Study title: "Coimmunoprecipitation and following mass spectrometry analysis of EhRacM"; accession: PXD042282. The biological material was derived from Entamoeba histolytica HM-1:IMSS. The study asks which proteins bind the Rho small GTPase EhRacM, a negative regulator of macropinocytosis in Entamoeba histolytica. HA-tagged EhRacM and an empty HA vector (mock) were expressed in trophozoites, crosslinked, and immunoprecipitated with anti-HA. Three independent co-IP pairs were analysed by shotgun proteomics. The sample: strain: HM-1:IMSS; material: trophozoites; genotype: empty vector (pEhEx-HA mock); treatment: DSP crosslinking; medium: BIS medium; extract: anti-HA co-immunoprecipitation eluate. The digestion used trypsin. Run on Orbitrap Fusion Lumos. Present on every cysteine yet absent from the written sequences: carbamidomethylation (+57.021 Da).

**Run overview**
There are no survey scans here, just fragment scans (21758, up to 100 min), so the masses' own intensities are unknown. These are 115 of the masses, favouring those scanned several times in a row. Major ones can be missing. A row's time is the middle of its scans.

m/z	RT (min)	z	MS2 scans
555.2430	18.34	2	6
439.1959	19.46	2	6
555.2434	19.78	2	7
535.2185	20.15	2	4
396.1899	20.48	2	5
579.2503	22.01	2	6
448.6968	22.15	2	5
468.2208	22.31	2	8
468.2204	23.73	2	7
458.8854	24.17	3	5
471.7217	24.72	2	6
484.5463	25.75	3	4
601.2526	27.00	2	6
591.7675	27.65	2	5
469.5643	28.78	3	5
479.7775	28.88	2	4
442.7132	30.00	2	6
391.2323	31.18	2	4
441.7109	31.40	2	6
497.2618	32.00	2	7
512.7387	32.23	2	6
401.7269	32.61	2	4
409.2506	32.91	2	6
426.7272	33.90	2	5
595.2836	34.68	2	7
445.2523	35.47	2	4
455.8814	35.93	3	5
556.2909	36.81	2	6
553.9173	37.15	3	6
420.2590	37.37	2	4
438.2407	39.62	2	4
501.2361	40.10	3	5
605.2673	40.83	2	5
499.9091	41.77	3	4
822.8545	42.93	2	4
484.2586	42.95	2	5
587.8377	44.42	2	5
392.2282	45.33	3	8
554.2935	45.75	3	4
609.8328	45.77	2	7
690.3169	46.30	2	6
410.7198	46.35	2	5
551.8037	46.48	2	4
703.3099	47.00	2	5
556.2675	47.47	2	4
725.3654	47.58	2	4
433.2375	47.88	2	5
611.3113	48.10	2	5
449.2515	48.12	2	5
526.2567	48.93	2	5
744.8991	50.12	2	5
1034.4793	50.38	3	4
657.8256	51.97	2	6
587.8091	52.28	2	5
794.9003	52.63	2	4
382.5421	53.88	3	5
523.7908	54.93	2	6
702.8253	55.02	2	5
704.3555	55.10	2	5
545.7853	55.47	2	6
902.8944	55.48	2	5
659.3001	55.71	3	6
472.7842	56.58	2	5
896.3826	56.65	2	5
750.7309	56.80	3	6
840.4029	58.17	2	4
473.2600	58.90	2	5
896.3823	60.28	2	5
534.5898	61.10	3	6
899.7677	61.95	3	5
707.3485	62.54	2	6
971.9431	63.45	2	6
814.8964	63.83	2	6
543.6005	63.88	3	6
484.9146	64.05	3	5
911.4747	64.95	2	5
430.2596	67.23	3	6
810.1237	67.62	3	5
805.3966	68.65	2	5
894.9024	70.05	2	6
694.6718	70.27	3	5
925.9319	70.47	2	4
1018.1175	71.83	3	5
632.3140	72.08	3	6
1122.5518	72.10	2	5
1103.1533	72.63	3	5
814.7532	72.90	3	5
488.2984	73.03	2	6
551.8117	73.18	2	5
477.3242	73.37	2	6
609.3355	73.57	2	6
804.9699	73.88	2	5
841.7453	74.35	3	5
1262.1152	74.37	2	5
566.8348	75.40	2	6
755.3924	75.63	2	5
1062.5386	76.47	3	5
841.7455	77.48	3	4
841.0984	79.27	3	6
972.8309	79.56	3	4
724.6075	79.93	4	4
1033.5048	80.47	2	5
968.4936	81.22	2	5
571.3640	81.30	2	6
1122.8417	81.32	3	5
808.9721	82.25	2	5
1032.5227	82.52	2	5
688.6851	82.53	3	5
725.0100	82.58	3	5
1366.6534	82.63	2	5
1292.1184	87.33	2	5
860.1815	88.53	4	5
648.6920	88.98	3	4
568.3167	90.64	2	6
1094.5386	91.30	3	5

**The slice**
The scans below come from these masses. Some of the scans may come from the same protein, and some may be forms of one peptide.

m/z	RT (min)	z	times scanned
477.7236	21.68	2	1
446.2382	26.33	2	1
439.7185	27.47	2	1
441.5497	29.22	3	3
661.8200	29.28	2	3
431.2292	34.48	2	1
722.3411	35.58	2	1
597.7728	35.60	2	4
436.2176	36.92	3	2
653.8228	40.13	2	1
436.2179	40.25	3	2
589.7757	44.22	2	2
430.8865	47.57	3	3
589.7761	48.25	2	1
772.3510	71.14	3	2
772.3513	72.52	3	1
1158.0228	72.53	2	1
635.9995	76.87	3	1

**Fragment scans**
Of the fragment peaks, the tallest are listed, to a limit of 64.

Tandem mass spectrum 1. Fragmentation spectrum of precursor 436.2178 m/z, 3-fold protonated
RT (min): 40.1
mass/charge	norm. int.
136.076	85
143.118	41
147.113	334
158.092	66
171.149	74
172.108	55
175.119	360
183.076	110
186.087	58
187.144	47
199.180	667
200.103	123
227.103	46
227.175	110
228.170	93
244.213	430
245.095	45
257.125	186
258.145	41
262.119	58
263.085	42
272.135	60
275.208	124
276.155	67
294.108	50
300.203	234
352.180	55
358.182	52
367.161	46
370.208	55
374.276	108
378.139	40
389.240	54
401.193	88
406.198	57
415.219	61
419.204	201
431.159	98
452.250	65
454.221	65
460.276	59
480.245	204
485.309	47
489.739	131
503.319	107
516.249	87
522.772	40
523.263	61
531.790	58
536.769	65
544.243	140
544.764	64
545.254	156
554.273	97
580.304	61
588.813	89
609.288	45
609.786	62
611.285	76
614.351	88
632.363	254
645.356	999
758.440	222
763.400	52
Top hit: M(ox)PEGLMEEVKK
Assignment confidence: confident
Fragment ions: {"147.113": "y1", "275.208": "y2", "374.276": "y3", "503.319": "y4", "632.363": "y5", "763.400": "y6", "580.304": "y10^2", "245.095": "b2", "431.159": "b4", "544.243": "b5", "485.309": "y4-H2O", "614.351": "y5-H2O", "522.772": "y9-H2O^2", "523.263": "y9-NH3^2", "367.161": "b4-CH4SO", "480.245": "b5-CH4SO", "611.285": "b6-CH4SO", "516.249": "a5"}
Likely interfering peptide: LIGQALEK/2 at m/z 436.27, with b2 227.175, y2 276.155, y3 389.240, y4 460.276, y6 645.356, y7 758.440

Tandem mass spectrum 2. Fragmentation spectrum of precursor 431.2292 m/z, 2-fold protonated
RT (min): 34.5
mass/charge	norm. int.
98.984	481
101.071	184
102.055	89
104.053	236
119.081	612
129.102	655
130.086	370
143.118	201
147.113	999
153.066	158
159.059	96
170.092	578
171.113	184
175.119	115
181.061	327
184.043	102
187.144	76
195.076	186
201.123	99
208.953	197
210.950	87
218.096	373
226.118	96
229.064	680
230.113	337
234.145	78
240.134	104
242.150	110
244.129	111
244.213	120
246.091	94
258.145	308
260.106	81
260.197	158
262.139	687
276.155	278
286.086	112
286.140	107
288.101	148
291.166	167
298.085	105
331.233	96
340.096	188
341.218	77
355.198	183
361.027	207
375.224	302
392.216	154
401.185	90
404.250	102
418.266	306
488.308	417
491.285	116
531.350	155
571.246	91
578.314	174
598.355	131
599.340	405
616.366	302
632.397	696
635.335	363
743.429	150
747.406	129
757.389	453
Top hit: NMQLVEK
Assignment confidence: confident
Fragment ions: {"147.113": "y1", "276.155": "y2", "375.224": "y3", "488.308": "y4", "616.366": "y5", "747.406": "y6", "246.091": "b2", "129.102": "y1-H2O", "130.086": "y1-NH3", "258.145": "y2-H2O", "598.355": "y5-H2O", "599.340": "y5-NH3", "229.064": "b2-NH3", "218.096": "a2", "341.218": "int(QLV)", "101.071": "Imm-Q", "102.055": "Imm-E", "104.053": "Imm-M"}
Likely interfering peptide: TQTISALK/2 at m/z 431.26, with b2 230.113, y2 260.197, y3 331.233, y4 418.266, y5 531.350, y6 632.397

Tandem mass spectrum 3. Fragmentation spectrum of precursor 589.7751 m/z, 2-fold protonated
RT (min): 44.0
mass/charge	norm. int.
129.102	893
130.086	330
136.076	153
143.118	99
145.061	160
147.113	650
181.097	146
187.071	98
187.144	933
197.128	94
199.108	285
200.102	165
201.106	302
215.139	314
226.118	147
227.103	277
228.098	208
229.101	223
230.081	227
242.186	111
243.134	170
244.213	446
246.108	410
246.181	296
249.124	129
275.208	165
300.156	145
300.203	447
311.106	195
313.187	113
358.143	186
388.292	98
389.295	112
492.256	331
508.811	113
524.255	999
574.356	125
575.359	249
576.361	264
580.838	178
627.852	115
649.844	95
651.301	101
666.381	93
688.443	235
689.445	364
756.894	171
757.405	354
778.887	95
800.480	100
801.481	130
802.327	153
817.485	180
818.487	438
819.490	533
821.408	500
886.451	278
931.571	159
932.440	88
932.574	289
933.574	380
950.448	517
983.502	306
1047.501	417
Top hit: MPEGLM(ox)EEVK
Assignment confidence: confident
Fragment ions: {"147.113": "y1", "246.181": "y2", "651.301": "y5", "821.408": "y7", "950.448": "y8", "1047.501": "y9", "524.255": "y9^2", "229.101": "b2", "358.143": "b3", "129.102": "y1-H2O", "130.086": "y1-NH3", "757.405": "y7-CH4SO", "886.451": "y8-CH4SO", "932.440": "y8-H2O", "983.502": "y9-CH4SO", "492.256": "y9-CH4SO^2", "201.106": "a2", "300.156": "int(EGL)"}

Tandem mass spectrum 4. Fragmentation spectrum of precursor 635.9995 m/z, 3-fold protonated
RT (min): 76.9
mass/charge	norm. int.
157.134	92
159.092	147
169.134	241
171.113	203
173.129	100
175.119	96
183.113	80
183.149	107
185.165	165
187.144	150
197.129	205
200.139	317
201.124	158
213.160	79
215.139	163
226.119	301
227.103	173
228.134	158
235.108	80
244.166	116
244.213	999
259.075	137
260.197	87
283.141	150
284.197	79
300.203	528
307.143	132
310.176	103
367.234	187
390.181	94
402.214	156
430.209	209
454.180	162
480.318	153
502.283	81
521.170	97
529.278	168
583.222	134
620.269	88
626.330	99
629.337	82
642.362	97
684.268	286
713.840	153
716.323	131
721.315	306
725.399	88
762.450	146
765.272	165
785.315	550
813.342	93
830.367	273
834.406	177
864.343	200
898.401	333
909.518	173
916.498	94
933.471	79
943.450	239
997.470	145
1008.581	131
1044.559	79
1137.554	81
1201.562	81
Top hit: IGLPVPQGFVITTEM(ox)CK
Assignment confidence: confident
Fragment ions: {"307.143": "y2", "454.180": "y3", "583.222": "y4", "684.268": "y5", "785.315": "y6", "898.401": "y7", "997.470": "y8", "1201.562": "y10", "713.840": "y12^2", "171.113": "b2", "284.197": "b3", "480.318": "b5", "762.450": "b8", "909.518": "b9", "1008.581": "b10", "390.181": "y3-CH4SO", "620.269": "y5-CH4SO", "721.315": "y6-CH4SO", "834.406": "y7-CH4SO", "933.471": "y8-CH4SO", "1137.554": "y10-CH4SO", "283.141": "int(PQG)", "367.234": "int(GLPV)", "430.209": "int(PQGF)", "529.278": "int(PQGFV)", "626.330": "int(PVPQGF)", "642.362": "int(PQGFVI)"}

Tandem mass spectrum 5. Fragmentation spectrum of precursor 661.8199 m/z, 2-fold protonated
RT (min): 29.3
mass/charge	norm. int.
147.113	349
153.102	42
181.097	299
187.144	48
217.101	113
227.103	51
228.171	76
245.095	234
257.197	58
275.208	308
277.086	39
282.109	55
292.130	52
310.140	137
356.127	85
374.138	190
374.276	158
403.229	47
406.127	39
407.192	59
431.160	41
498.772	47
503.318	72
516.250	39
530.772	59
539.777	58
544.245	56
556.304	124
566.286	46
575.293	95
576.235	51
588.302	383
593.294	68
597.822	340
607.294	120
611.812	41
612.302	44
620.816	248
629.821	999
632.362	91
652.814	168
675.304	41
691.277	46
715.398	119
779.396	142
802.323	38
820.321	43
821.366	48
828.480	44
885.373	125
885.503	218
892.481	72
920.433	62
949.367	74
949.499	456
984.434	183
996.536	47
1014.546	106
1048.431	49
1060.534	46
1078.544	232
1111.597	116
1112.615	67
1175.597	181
Against scan 1, the neutral mass is about 15.99 Da heavier. Shared peaks include that scan's b2, b4, b5, y1, y2, y3, y4 and y5. Shifted by that mass, divided by the ion's charge: scan 1's y6 to 779.396, y10^2 to 588.302.
Top hit: M(ox)PEGLM(ox)EEVKK
Assignment confidence: confident
Fragment ions: {"147.113": "y1", "275.208": "y2", "374.276": "y3", "503.318": "y4", "632.362": "y5", "779.396": "y6", "892.481": "y7", "949.499": "y8", "1078.544": "y9", "539.777": "y9^2", "1175.597": "y10", "588.302": "y10^2", "245.095": "b2", "374.138": "b3", "431.160": "b4", "544.245": "b5", "691.277": "b6", "820.321": "b7", "949.367": "b8", "1048.431": "b9", "257.197": "y2-H2O", "715.398": "y6-CH4SO", "828.480": "y7-CH4SO", "885.503": "y8-CH4SO", "1014.546": "y9-CH4SO", "1060.534": "y9-H2O", "530.772": "y9-H2O^2", "1111.597": "y10-CH4SO", "556.304": "y10-CH4SO^2", "181.097": "b2-CH4SO", "310.140": "b3-CH4SO", "356.127": "b3-H2O", "984.434": "b9-CH4SO", "217.101": "a2", "516.250": "a5", "629.821": "prec-CH4SO^2", "652.814": "prec-H2O^2", "227.103": "int(PE)", "228.171": "int(VK)", "277.086": "int(M(ox)E)", "406.127": "int(M(ox)EE)"}

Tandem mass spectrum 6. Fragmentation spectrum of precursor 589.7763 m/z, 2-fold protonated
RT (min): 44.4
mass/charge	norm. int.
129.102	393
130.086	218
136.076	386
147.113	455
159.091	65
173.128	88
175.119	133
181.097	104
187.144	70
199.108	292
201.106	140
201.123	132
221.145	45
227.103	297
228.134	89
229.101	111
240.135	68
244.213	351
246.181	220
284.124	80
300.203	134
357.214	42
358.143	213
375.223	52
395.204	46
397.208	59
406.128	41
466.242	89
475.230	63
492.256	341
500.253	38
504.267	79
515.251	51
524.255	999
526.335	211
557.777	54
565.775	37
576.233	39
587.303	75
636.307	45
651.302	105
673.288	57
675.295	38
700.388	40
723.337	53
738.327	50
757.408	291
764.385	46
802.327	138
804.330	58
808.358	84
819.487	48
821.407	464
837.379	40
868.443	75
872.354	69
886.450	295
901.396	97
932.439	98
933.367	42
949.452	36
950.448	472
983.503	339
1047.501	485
Same precursor as scan 3 and at about the same time. The peaks in common include scan 3's b3, y1, y2, y5, y7, y8, y9 and y9^2.
Top hit: MPEGLM(ox)EEVK
Assignment confidence: confident
Fragment ions: {"147.113": "y1", "246.181": "y2", "375.223": "y3", "504.267": "y4", "651.302": "y5", "764.385": "y6", "821.407": "y7", "950.448": "y8", "1047.501": "y9", "524.255": "y9^2", "229.101": "b2", "358.143": "b3", "804.330": "b7", "933.367": "b8", "129.102": "y1-H2O", "130.086": "y1-NH3", "357.214": "y3-H2O", "587.303": "y5-CH4SO", "700.388": "y6-CH4SO", "757.408": "y7-CH4SO", "886.450": "y8-CH4SO", "932.439": "y8-H2O", "983.503": "y9-CH4SO", "492.256": "y9-CH4SO^2", "515.251": "y9-H2O^2", "201.106": "a2", "557.777": "prec-CH4SO^2", "199.108": "int(PE-CO)", "227.103": "int(PE)", "284.124": "int(PEG)", "397.208": "int(PEGL)", "406.128": "int(M(ox)EE)", "673.288": "int(PEGLM(ox)E)"}

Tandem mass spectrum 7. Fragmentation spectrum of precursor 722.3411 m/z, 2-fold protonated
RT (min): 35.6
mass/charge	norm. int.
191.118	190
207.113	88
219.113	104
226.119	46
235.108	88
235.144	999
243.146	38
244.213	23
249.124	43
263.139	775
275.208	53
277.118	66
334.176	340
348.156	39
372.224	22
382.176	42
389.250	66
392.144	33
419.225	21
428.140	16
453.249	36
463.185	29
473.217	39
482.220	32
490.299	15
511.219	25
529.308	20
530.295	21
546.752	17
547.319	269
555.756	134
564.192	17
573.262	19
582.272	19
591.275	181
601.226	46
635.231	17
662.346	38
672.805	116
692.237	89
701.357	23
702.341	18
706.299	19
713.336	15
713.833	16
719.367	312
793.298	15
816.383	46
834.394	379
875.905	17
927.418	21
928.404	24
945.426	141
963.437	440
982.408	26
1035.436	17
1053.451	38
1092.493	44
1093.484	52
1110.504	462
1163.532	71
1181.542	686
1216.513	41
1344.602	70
Top hit: VYAFEDGDGTNKK
Assignment confidence: confident
Fragment ions: {"275.208": "y2", "389.250": "y3", "490.299": "y4", "547.319": "y5", "662.346": "y6", "719.367": "y7", "834.394": "y8", "963.437": "y9", "482.220": "y9^2", "1110.504": "y10", "555.756": "y10^2", "1181.542": "y11", "591.275": "y11^2", "1344.602": "y12", "672.805": "y12^2", "263.139": "b2", "334.176": "b3", "372.224": "y3-NH3", "529.308": "y5-H2O", "530.295": "y5-NH3", "701.357": "y7-H2O", "702.341": "y7-NH3", "816.383": "y8-H2O", "945.426": "y9-H2O", "473.217": "y9-H2O^2", "1092.493": "y10-H2O", "1093.484": "y10-NH3", "546.752": "y10-H2O^2", "1163.532": "y11-H2O", "582.272": "y11-H2O^2", "235.144": "a2", "713.336": "prec-H2O^2", "713.833": "prec-NH3^2", "191.118": "int(AF-CO)", "207.113": "int(YA-CO)", "219.113": "int(AF)", "235.108": "int(YA)", "243.146": "int(NK)", "249.124": "int(FE-CO)", "277.118": "int(FE)", "348.156": "int(AFE)", "382.176": "int(YAF)", "392.144": "int(FED)", "463.185": "int(AFED)", "511.219": "int(YAFE)"}

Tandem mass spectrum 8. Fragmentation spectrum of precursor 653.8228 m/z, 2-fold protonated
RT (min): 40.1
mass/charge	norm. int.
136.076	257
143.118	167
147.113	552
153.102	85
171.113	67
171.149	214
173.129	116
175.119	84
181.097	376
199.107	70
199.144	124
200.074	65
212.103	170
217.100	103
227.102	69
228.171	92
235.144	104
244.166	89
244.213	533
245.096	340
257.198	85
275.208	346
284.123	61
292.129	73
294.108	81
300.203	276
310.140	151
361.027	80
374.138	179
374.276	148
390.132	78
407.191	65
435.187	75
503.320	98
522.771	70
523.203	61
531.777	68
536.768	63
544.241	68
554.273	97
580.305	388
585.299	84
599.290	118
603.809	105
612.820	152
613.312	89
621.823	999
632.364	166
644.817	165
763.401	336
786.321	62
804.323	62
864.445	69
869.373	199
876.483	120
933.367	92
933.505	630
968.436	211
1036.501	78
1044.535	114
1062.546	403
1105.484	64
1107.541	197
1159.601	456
The same neutral mass as scan 1, in a different charge state and at about the same time. Shared peaks include scan 1's b5, y1, y2, y3, y4, y5, y6 and y10^2.
Top hit: M(ox)PEGLMEEVKK
Assignment confidence: confident
Fragment ions: {"147.113": "y1", "275.208": "y2", "374.276": "y3", "503.320": "y4", "632.364": "y5", "763.401": "y6", "876.483": "y7", "933.505": "y8", "1062.546": "y9", "531.777": "y9^2", "1159.601": "y10", "580.305": "y10^2", "245.096": "b2", "374.138": "b3", "544.241": "b5", "804.323": "b7", "933.367": "b8", "257.198": "y2-H2O", "1044.535": "y9-H2O", "522.771": "y9-H2O^2", "181.097": "b2-CH4SO", "310.140": "b3-CH4SO", "786.321": "b7-H2O", "869.373": "b8-CH4SO", "968.436": "b9-CH4SO", "217.100": "a2", "621.823": "prec-CH4SO^2", "644.817": "prec-H2O^2", "143.118": "int(GL-CO)", "171.113": "int(GL)", "199.107": "int(PE-CO)", "227.102": "int(PE)", "228.171": "int(VK)", "284.123": "int(PEG)", "390.132": "int(MEE)"}

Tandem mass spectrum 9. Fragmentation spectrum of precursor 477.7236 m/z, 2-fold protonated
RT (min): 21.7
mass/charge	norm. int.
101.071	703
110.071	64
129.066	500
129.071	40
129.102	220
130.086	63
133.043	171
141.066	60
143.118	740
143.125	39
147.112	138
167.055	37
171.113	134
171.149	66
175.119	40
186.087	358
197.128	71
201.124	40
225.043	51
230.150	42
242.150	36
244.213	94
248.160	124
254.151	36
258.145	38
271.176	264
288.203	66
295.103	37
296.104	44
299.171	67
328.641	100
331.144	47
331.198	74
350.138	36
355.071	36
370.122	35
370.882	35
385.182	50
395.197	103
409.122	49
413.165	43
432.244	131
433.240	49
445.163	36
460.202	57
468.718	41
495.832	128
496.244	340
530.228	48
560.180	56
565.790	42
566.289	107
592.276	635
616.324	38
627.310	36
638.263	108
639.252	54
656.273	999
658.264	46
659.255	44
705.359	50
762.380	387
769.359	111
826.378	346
Top hit: GAGLCTM(ox)TK
Assignment confidence: confident
Fragment ions: {"147.112": "y1", "248.160": "y2", "395.197": "y3", "496.244": "y4", "656.273": "y5", "328.641": "y5^2", "769.359": "y6", "385.182": "y6^2", "826.378": "y7", "129.066": "b2", "186.087": "b3", "299.171": "b4", "129.102": "y1-H2O", "130.086": "y1-NH3", "230.150": "y2-H2O", "331.198": "y3-CH4SO", "432.244": "y4-CH4SO", "592.276": "y5-CH4SO", "638.263": "y5-H2O", "639.252": "y5-NH3", "705.359": "y6-CH4SO", "762.380": "y7-CH4SO", "101.071": "a2", "271.176": "a4", "468.718": "prec-H2O^2", "143.118": "int(GL-CO)", "171.113": "int(GL)", "242.150": "int(AGL)", "331.144": "int(GLC)", "350.138": "int(TM(ox)T)", "409.122": "int(CTM(ox))", "133.043": "Imm-C(cam)"}

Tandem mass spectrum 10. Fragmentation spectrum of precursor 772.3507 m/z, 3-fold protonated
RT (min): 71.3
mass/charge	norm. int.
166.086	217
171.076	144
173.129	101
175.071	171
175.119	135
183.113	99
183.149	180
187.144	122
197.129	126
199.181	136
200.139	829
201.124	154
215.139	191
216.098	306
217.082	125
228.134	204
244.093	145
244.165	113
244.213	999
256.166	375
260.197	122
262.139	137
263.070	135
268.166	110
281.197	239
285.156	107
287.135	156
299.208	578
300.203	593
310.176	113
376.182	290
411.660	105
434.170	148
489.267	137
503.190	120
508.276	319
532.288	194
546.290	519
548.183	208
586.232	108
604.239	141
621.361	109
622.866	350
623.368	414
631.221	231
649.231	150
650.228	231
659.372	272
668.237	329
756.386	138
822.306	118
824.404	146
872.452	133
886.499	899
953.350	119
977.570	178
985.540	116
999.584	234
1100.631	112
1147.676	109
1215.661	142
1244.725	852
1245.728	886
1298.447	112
Top hit: SGAAMSM(diox)PGMM(ox)DTILNLGLNDK
Assignment confidence: possible
Other contenders: SGAAM(diox)SMPGMM(ox)DTILNLGLNDK (possible)
Fragment ions for the first candidate: {"262.139": "y2", "376.182": "y3", "489.267": "y4", "546.290": "y5", "659.372": "y6", "886.499": "y8", "999.584": "y9", "1100.631": "y10", "1215.661": "y11", "824.404": "y15^2", "216.098": "b3", "287.135": "b4", "668.237": "b7", "822.306": "b9", "953.350": "b10", "756.386": "y7-NH3", "650.228": "b7-H2O", "1298.447": "b13-H2O", "285.156": "int(NLG)", "548.183": "int(PGMM(ox)D)", "649.231": "int(PGMM(ox)DT)"}

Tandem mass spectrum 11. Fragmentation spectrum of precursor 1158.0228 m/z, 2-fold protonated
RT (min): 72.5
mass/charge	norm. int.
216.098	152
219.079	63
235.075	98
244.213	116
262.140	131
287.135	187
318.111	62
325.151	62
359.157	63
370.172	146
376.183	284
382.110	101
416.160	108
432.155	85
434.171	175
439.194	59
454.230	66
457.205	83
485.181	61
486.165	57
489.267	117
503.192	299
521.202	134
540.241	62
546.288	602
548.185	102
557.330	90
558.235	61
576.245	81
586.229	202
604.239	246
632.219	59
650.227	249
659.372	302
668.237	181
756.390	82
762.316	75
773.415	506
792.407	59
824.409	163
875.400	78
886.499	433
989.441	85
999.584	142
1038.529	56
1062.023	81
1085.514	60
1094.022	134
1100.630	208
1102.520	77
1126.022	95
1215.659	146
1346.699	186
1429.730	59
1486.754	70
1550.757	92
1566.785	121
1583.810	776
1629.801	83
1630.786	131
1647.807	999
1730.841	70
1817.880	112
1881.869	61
Top hit: SGAAM(diox)SMPGM(ox)MDTILNLGLNDK
Assignment confidence: likely
Other contenders: SGAAMSM(diox)PGM(ox)MDTILNLGLNDK (unlikely)
Fragment ions for the first candidate: {"262.140": "y2", "376.183": "y3", "489.267": "y4", "546.288": "y5", "659.372": "y6", "773.415": "y7", "886.499": "y8", "999.584": "y9", "1100.630": "y10", "1215.659": "y11", "1346.699": "y12", "1550.757": "y14", "1647.807": "y15", "824.409": "y15^2", "216.098": "b3", "287.135": "b4", "668.237": "b7", "359.157": "y3-NH3", "756.390": "y7-NH3", "1429.730": "y13-CH4SO", "1486.754": "y14-CH4SO", "1583.810": "y15-CH4SO", "1629.801": "y15-H2O", "1630.786": "y15-NH3", "792.407": "y15-CH4SO^2", "432.155": "b5-H2O", "650.227": "b7-H2O", "1126.022": "prec-CH4SO^2", "219.079": "int(SM)", "235.075": "int(AM(diox))", "382.110": "int(M(diox)SM)", "548.185": "int(PGM(ox)MD)"}

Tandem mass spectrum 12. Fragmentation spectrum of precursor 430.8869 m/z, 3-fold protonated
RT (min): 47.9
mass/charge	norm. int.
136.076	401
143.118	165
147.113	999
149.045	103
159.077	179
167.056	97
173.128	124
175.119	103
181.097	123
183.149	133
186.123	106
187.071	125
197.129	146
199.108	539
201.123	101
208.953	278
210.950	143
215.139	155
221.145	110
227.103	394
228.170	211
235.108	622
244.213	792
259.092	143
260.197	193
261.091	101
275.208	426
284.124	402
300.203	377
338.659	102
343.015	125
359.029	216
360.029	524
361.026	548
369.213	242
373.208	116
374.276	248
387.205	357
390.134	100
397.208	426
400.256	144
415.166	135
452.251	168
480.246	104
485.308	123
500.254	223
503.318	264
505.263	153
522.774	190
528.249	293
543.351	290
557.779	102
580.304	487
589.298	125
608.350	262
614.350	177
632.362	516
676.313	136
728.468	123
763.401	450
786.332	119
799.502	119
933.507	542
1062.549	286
Relative to scan 8, this peptide measures about 15.99 Da lighter. The peaks in common include scan 8's y2, y3, y4, y5, y6, y8, y9 and y10^2. Moved by the same mass: scan 8's b5 to 528.249.
Top hit: MPEGLMEEVKK
Assignment confidence: confident
Fragment ions: {"147.113": "y1", "275.208": "y2", "374.276": "y3", "503.318": "y4", "632.362": "y5", "763.401": "y6", "933.507": "y8", "1062.549": "y9", "580.304": "y10^2", "387.205": "y10^3", "415.166": "b4", "528.249": "b5", "485.308": "y4-H2O", "614.350": "y5-H2O", "522.774": "y9-H2O^2", "500.254": "a5", "284.124": "int(PEG)", "390.134": "int(MEE)", "397.208": "int(PEGL)"}

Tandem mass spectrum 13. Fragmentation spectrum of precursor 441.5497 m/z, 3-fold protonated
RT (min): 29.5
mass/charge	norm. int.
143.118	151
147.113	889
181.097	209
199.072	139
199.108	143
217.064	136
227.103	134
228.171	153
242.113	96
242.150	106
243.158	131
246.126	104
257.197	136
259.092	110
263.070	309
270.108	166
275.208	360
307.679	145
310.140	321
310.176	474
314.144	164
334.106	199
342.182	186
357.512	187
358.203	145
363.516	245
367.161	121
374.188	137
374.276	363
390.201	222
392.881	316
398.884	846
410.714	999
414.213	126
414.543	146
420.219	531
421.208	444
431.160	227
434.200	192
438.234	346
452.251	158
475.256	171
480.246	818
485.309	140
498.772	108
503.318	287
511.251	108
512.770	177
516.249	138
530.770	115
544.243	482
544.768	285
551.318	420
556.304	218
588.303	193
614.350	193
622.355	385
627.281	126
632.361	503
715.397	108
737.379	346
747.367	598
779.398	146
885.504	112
The same neutral mass as scan 5, in a different charge state and at about the same time. Shared peaks include that scan's b5, y1, y2, y3, y4, y5, y6 and y10^2.
Top hit: M(ox)PEGLM(ox)EEVKK
Assignment confidence: confident
Fragment ions: {"147.113": "y1", "275.208": "y2", "374.276": "y3", "503.318": "y4", "632.361": "y5", "779.398": "y6", "390.201": "y6^2", "475.256": "y8^2", "588.303": "y10^2", "431.160": "b4", "544.243": "b5", "257.197": "y2-H2O", "485.309": "y4-H2O", "243.158": "y4-H2O^2", "614.350": "y5-H2O", "307.679": "y5-H2O^2", "715.397": "y6-CH4SO", "358.203": "y6-CH4SO^2", "438.234": "y7-NH3^2", "885.504": "y8-CH4SO", "530.770": "y9-H2O^2", "556.304": "y10-CH4SO^2", "181.097": "b2-CH4SO", "310.140": "b3-CH4SO", "367.161": "b4-CH4SO", "480.246": "b5-CH4SO", "627.281": "b6-CH4SO", "516.249": "a5", "420.219": "prec-CH4SO^3"}

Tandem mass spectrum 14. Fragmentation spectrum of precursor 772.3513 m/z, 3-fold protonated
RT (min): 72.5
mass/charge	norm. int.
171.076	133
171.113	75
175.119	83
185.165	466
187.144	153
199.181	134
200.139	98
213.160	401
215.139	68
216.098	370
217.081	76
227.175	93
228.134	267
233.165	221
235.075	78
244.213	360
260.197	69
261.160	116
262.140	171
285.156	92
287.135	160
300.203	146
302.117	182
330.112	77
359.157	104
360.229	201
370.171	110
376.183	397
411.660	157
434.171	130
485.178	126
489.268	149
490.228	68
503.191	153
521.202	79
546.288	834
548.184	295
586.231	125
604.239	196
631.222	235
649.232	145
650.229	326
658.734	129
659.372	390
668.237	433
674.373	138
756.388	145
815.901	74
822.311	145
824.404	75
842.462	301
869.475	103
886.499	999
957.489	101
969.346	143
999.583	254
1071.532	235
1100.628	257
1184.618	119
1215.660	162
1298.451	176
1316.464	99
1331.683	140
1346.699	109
Top hit: SGAAMSM(diox)PGM(ox)MDTILNLGLNDK
Assignment confidence: possible
Other contenders: SGAAM(diox)SMPGM(ox)MDTILNLGLNDK (unlikely)
Fragment ions for the first candidate: {"262.140": "y2", "376.183": "y3", "489.268": "y4", "546.288": "y5", "659.372": "y6", "886.499": "y8", "999.583": "y9", "1100.628": "y10", "1215.660": "y11", "1346.699": "y12", "824.404": "y15^2", "216.098": "b3", "287.135": "b4", "668.237": "b7", "822.311": "b9", "969.346": "b10", "1316.464": "b13", "359.157": "y3-NH3", "756.388": "y7-NH3", "869.475": "y8-NH3", "815.901": "y15-NH3^2", "650.229": "b7-H2O", "1298.451": "b13-H2O", "171.113": "int(LG)", "187.144": "int(TI-CO)", "199.181": "int(IL-CO)", "200.139": "int(LN-CO)", "215.139": "int(TI)", "217.081": "int(DT)", "227.175": "int(IL)", "228.134": "int(LN)", "285.156": "int(NLG)", "302.117": "int(PGM(ox))", "548.184": "int(PGM(ox)MD)", "649.232": "int(PGM(ox)MDT)"}

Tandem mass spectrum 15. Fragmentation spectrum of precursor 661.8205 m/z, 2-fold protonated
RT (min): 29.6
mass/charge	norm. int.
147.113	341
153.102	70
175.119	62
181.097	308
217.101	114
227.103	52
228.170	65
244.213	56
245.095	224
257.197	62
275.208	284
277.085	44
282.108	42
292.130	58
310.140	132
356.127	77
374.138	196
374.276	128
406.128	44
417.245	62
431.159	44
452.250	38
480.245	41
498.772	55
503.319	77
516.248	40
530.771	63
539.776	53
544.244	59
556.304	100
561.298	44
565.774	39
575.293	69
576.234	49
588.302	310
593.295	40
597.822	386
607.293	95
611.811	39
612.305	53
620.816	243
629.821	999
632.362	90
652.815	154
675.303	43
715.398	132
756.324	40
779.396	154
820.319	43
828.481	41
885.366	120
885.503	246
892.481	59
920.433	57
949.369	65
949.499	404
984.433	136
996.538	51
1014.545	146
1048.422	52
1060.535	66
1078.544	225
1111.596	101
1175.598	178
The same neutral mass as scan 13, at another charge and at about the same time. Shared peaks include that scan's b5, y1, y2, y3, y4, y5, y6 and y10^2.
Top hit: M(ox)PEGLM(ox)EEVKK
Assignment confidence: confident
Fragment ions: {"147.113": "y1", "275.208": "y2", "374.276": "y3", "503.319": "y4", "632.362": "y5", "779.396": "y6", "892.481": "y7", "949.499": "y8", "1078.544": "y9", "539.776": "y9^2", "1175.598": "y10", "588.302": "y10^2", "245.095": "b2", "374.138": "b3", "431.159": "b4", "544.244": "b5", "820.319": "b7", "949.369": "b8", "257.197": "y2-H2O", "715.398": "y6-CH4SO", "828.481": "y7-CH4SO", "885.503": "y8-CH4SO", "1014.545": "y9-CH4SO", "1060.535": "y9-H2O", "530.771": "y9-H2O^2", "1111.596": "y10-CH4SO", "556.304": "y10-CH4SO^2", "181.097": "b2-CH4SO", "310.140": "b3-CH4SO", "356.127": "b3-H2O", "480.245": "b5-CH4SO", "756.324": "b7-CH4SO", "885.366": "b8-CH4SO", "984.433": "b9-CH4SO", "217.101": "a2", "516.248": "a5", "629.821": "prec-CH4SO^2", "652.815": "prec-H2O^2", "227.103": "int(PE)", "228.170": "int(VK)", "277.085": "int(M(ox)E)", "406.128": "int(M(ox)EE)"}

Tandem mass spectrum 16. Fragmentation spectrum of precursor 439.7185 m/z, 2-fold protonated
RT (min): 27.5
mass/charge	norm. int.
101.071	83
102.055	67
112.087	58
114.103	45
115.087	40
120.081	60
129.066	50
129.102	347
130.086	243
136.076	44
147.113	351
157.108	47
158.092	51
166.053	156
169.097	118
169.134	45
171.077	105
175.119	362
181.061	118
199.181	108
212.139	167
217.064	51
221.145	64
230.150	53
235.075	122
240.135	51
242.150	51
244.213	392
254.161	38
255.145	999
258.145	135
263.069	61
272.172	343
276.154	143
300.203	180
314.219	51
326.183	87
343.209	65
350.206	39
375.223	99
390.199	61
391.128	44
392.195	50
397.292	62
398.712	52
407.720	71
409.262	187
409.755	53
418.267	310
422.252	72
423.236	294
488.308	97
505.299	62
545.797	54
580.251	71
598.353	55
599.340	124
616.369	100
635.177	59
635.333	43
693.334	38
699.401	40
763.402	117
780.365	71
Relative to scan 2, this peptide measures about 16.98 Da heavier. Shared peaks include that scan's y1, y2, y3, y4 and y5. Moved by the same mass: that scan's b2 to 263.069.
Top hit: N(deam)M(ox)QLVEK
Assignment confidence: confident
Fragment ions: {"147.113": "y1", "276.154": "y2", "375.223": "y3", "488.308": "y4", "616.369": "y5", "763.402": "y6", "263.069": "b2", "391.128": "b3", "129.102": "y1-H2O", "130.086": "y1-NH3", "258.145": "y2-H2O", "598.353": "y5-H2O", "599.340": "y5-NH3", "699.401": "y6-CH4SO", "235.075": "a2", "407.720": "prec-CH4SO^2", "101.071": "Imm-Q", "102.055": "Imm-E"}

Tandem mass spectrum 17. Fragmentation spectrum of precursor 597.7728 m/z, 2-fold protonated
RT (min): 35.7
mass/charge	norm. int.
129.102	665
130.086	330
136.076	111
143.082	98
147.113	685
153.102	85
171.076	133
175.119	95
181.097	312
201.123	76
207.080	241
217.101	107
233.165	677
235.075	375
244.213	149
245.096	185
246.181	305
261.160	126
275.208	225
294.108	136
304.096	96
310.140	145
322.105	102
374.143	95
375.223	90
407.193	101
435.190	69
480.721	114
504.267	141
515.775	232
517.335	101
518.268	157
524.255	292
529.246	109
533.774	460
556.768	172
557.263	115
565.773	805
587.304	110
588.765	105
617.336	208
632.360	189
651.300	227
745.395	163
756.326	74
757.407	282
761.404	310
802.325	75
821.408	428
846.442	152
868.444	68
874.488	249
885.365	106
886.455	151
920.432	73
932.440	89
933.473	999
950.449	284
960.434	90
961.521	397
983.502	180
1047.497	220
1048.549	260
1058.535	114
Compared with scan 6, the neutral mass is about 15.99 Da heavier. Shared peaks include scan 6's y2, y3, y4, y5, y7, y8, y9 and y9^2. Moved by the same mass: scan 6's b2 to 245.096.
Top hit: M(ox)PEGLM(ox)EEVK
Assignment confidence: confident
Fragment ions: {"147.113": "y1", "246.181": "y2", "375.223": "y3", "504.267": "y4", "651.300": "y5", "821.408": "y7", "950.449": "y8", "1047.497": "y9", "524.255": "y9^2", "245.096": "b2", "129.102": "y1-H2O", "130.086": "y1-NH3", "587.304": "y5-CH4SO", "757.407": "y7-CH4SO", "886.455": "y8-CH4SO", "932.440": "y8-H2O", "983.502": "y9-CH4SO", "181.097": "b2-CH4SO", "310.140": "b3-CH4SO", "756.326": "b7-CH4SO", "885.365": "b8-CH4SO", "217.101": "a2", "565.773": "prec-CH4SO^2", "588.765": "prec-H2O^2"}
Likely interfering peptide: M(ox)SSLEDEIKK/2 at m/z 598.30, with b2 235.075, y2 275.208, b3 322.105, b4 435.190, y4 517.335, y5 632.360, y6 761.404, y7 874.488, y8 961.521, y9 1048.549

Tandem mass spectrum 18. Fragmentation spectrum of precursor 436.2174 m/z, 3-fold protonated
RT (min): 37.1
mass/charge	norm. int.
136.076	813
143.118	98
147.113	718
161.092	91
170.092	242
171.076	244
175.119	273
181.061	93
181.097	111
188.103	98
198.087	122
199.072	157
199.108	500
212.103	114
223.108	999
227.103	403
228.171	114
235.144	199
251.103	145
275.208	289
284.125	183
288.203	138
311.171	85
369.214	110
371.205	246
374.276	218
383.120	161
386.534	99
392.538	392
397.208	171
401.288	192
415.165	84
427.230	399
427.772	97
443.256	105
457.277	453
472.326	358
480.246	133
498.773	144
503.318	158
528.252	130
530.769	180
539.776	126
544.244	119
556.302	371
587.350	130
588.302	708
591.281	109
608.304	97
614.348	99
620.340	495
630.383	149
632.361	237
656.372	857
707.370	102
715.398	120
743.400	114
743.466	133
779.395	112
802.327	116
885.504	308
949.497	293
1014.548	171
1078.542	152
The same neutral mass as scan 8, at another charge, but 3 min earlier. A modification may sit on another residue here, which would move the fragments between the two sites. Shared peaks include that scan's y1, y2, y3, y4 and y5.
Top hit: MPEGLM(ox)EEVKK
Assignment confidence: confident
Fragment ions: {"147.113": "y1", "275.208": "y2", "374.276": "y3", "503.318": "y4", "632.361": "y5", "779.395": "y6", "949.497": "y8", "1078.542": "y9", "539.776": "y9^2", "588.302": "y10^2", "392.538": "y10^3", "415.165": "b4", "528.252": "b5", "614.348": "y5-H2O", "715.398": "y6-CH4SO", "885.504": "y8-CH4SO", "1014.548": "y9-CH4SO", "530.769": "y9-H2O^2", "556.302": "y10-CH4SO^2", "284.125": "int(PEG)", "397.208": "int(PEGL)", "544.244": "int(PEGLM(ox))"}

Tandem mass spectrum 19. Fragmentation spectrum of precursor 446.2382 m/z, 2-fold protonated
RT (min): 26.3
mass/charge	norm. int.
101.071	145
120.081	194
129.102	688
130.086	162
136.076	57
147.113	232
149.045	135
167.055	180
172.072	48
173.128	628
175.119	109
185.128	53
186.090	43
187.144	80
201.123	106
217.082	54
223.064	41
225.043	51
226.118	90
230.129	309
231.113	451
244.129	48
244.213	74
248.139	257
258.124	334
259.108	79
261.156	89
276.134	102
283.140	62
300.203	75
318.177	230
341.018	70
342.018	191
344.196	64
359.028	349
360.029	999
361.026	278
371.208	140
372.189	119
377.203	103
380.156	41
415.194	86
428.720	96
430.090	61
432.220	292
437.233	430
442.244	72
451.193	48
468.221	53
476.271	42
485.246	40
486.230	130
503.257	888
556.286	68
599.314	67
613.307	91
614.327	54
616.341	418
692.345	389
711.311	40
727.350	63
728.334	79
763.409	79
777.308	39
Top hit: QFIANGNK
Assignment confidence: confident
Fragment ions: {"147.113": "y1", "261.156": "y2", "318.177": "y3", "432.220": "y4", "503.257": "y5", "616.341": "y6", "763.409": "y7", "276.134": "b2", "129.102": "y1-H2O", "130.086": "y1-NH3", "244.129": "y2-NH3", "415.194": "y4-NH3", "486.230": "y5-NH3", "599.314": "y6-NH3", "258.124": "b2-H2O", "259.108": "b2-NH3", "371.208": "b3-H2O", "372.189": "b3-NH3", "442.244": "b4-H2O", "556.286": "b5-H2O", "613.307": "b6-H2O", "727.350": "b7-H2O", "728.334": "b7-NH3", "101.071": "a1", "248.139": "a2", "437.233": "prec-H2O^2", "172.072": "int(NG)", "185.128": "int(IA)", "120.081": "Imm-F"}

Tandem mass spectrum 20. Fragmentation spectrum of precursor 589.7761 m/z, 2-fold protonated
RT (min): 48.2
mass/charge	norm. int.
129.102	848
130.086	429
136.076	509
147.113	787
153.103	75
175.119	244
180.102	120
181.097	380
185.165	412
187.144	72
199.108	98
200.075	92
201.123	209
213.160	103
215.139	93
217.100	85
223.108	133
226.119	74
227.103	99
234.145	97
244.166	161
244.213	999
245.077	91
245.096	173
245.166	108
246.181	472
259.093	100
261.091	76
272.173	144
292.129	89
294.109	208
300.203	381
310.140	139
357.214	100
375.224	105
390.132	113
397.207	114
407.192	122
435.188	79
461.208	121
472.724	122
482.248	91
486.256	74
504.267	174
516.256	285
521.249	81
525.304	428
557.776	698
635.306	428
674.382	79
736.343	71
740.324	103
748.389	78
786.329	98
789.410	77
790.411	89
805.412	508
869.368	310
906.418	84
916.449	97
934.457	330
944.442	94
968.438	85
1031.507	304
Same precursor as scan 6, but 4 min later. A modification may sit on another residue here, which would move the fragments between the two sites. Recurring here: scan 6's y1, y2, y3 and y4.
Top hit: M(ox)PEGLMEEVK
Assignment confidence: confident
Fragment ions: {"147.113": "y1", "246.181": "y2", "375.224": "y3", "504.267": "y4", "635.306": "y5", "748.389": "y6", "805.412": "y7", "934.457": "y8", "1031.507": "y9", "516.256": "y9^2", "245.096": "b2", "129.102": "y1-H2O", "130.086": "y1-NH3", "357.214": "y3-H2O", "486.256": "y4-H2O", "916.449": "y8-H2O", "181.097": "b2-CH4SO", "310.140": "b3-CH4SO", "740.324": "b7-CH4SO", "869.368": "b8-CH4SO", "968.438": "b9-CH4SO", "217.100": "a2", "557.776": "prec-CH4SO^2", "390.132": "int(MEE)", "397.207": "int(PEGL)"}

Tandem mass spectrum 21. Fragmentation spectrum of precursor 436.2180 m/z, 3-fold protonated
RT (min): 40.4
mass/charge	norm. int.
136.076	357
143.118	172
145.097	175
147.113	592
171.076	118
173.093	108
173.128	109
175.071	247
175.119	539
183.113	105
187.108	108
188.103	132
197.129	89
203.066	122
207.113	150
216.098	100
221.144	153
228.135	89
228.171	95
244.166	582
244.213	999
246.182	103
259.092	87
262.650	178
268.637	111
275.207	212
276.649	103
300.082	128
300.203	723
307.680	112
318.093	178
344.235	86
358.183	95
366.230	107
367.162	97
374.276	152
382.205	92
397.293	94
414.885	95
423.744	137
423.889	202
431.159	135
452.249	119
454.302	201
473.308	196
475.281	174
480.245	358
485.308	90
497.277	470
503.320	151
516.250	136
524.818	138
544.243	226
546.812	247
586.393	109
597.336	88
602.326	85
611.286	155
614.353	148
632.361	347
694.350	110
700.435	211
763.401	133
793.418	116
The same precursor as scan 1 and at about the same time. Shared peaks include that scan's b4, b5, y1, y2, y3, y4, y5 and y6.
Top hit: M(ox)PEGLMEEVKK
Assignment confidence: confident
Fragment ions: {"147.113": "y1", "275.207": "y2", "374.276": "y3", "503.320": "y4", "632.361": "y5", "763.401": "y6", "382.205": "y6^2", "431.159": "b4", "544.243": "b5", "485.308": "y4-H2O", "614.353": "y5-H2O", "307.680": "y5-H2O^2", "367.162": "b4-CH4SO", "480.245": "b5-CH4SO", "611.286": "b6-CH4SO", "516.250": "a5", "414.885": "prec-CH4SO^3"}

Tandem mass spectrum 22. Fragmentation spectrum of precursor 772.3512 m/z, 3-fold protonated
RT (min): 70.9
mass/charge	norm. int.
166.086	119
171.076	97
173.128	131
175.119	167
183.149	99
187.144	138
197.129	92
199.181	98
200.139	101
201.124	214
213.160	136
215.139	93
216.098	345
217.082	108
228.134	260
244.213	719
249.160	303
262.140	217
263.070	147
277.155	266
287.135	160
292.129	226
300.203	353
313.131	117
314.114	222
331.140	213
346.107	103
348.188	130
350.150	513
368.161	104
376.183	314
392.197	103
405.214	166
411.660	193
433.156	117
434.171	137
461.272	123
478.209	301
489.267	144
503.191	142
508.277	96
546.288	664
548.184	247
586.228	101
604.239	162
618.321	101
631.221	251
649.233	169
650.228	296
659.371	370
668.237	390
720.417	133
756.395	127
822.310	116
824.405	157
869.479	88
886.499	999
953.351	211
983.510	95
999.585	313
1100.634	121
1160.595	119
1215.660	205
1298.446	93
Top hit: SGAAMSM(diox)PGMM(ox)DTILNLGLNDK
Assignment confidence: possible
Other contenders: SGAAM(diox)SMPGMM(ox)DTILNLGLNDK (unlikely)
Fragment ions for the first candidate: {"262.140": "y2", "376.183": "y3", "489.267": "y4", "546.288": "y5", "659.371": "y6", "886.499": "y8", "999.585": "y9", "1100.634": "y10", "1215.660": "y11", "824.405": "y15^2", "216.098": "b3", "287.135": "b4", "668.237": "b7", "822.310": "b9", "953.351": "b10", "756.395": "y7-NH3", "869.479": "y8-NH3", "650.228": "b7-H2O", "1298.446": "b13-H2O", "433.156": "int(PGMM(ox))", "548.184": "int(PGMM(ox)D)", "649.233": "int(PGMM(ox)DT)"}

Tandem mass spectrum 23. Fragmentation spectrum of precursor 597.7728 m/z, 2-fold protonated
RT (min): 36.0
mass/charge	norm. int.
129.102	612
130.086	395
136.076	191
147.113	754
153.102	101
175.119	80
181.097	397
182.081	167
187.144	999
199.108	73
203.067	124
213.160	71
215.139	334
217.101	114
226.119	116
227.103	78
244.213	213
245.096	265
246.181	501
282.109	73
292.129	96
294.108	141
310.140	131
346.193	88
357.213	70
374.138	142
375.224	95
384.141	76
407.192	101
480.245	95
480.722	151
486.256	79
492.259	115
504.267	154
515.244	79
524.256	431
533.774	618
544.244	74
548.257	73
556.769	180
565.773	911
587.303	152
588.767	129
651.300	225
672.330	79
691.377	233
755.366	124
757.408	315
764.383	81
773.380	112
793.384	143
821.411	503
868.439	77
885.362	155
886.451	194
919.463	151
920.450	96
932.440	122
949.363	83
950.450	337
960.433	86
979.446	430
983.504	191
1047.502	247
The same precursor as scan 17 and at about the same time. The peaks in common include that scan's y2, y3, y4, y5, y7, y8, y9 and y9^2.
Top hit: M(ox)PEGLM(ox)EEVK
Assignment confidence: confident
Fragment ions: {"147.113": "y1", "246.181": "y2", "375.224": "y3", "504.267": "y4", "651.300": "y5", "764.383": "y6", "821.411": "y7", "950.450": "y8", "1047.502": "y9", "524.256": "y9^2", "245.096": "b2", "374.138": "b3", "544.244": "b5", "949.363": "b8", "129.102": "y1-H2O", "130.086": "y1-NH3", "357.213": "y3-H2O", "486.256": "y4-H2O", "587.303": "y5-CH4SO", "757.408": "y7-CH4SO", "886.451": "y8-CH4SO", "932.440": "y8-H2O", "983.504": "y9-CH4SO", "492.259": "y9-CH4SO^2", "181.097": "b2-CH4SO", "310.140": "b3-CH4SO", "480.245": "b5-CH4SO", "885.362": "b8-CH4SO", "217.101": "a2", "565.773": "prec-CH4SO^2", "588.767": "prec-H2O^2"}

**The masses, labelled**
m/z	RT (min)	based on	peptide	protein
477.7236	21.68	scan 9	GAGLCTM(ox)TK	PPDK
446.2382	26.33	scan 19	QFIANGNK	PPDK
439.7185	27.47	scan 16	N(deam)M(ox)QLVEK	PPDK
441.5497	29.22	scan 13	M(ox)PEGLM(ox)EEVKK	PPDK
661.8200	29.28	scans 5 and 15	M(ox)PEGLM(ox)EEVKK	PPDK
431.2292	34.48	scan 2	NMQLVEK	PPDK
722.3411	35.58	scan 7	VYAFEDGDGTNKK	PPDK
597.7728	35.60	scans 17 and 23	M(ox)PEGLM(ox)EEVK	PPDK
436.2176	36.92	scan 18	MPEGLM(ox)EEVKK	PPDK
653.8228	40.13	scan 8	M(ox)PEGLMEEVKK	PPDK
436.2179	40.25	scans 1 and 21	M(ox)PEGLMEEVKK	PPDK
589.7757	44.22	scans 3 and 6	MPEGLM(ox)EEVK	PPDK
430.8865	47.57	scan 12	MPEGLMEEVKK	PPDK
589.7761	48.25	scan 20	M(ox)PEGLMEEVK	PPDK
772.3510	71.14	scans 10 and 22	SGAAMSM(diox)PGMM(ox)DTILNLGLNDK (site uncertain)	PPDK
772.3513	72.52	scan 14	SGAAMSM(diox)PGM(ox)MDTILNLGLNDK (site uncertain)	PPDK
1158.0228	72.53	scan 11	SGAAM(diox)SMPGM(ox)MDTILNLGLNDK (site uncertain)	PPDK
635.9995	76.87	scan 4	IGLPVPQGFVITTEM(ox)CK	PPDK

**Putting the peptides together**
- Scans 1, 2, 3, 4, 5, 6, 7, 8, 9, 10, 11, 12, 13, 14, 15, 16, 17, 18, 19, 20, 21, 22 and 23: 8 peptides of Pyruvate, phosphate dikinase (PPDK, P37213). These scans cover residues 4-16, 22-73 and 92-113 of its 885 residues.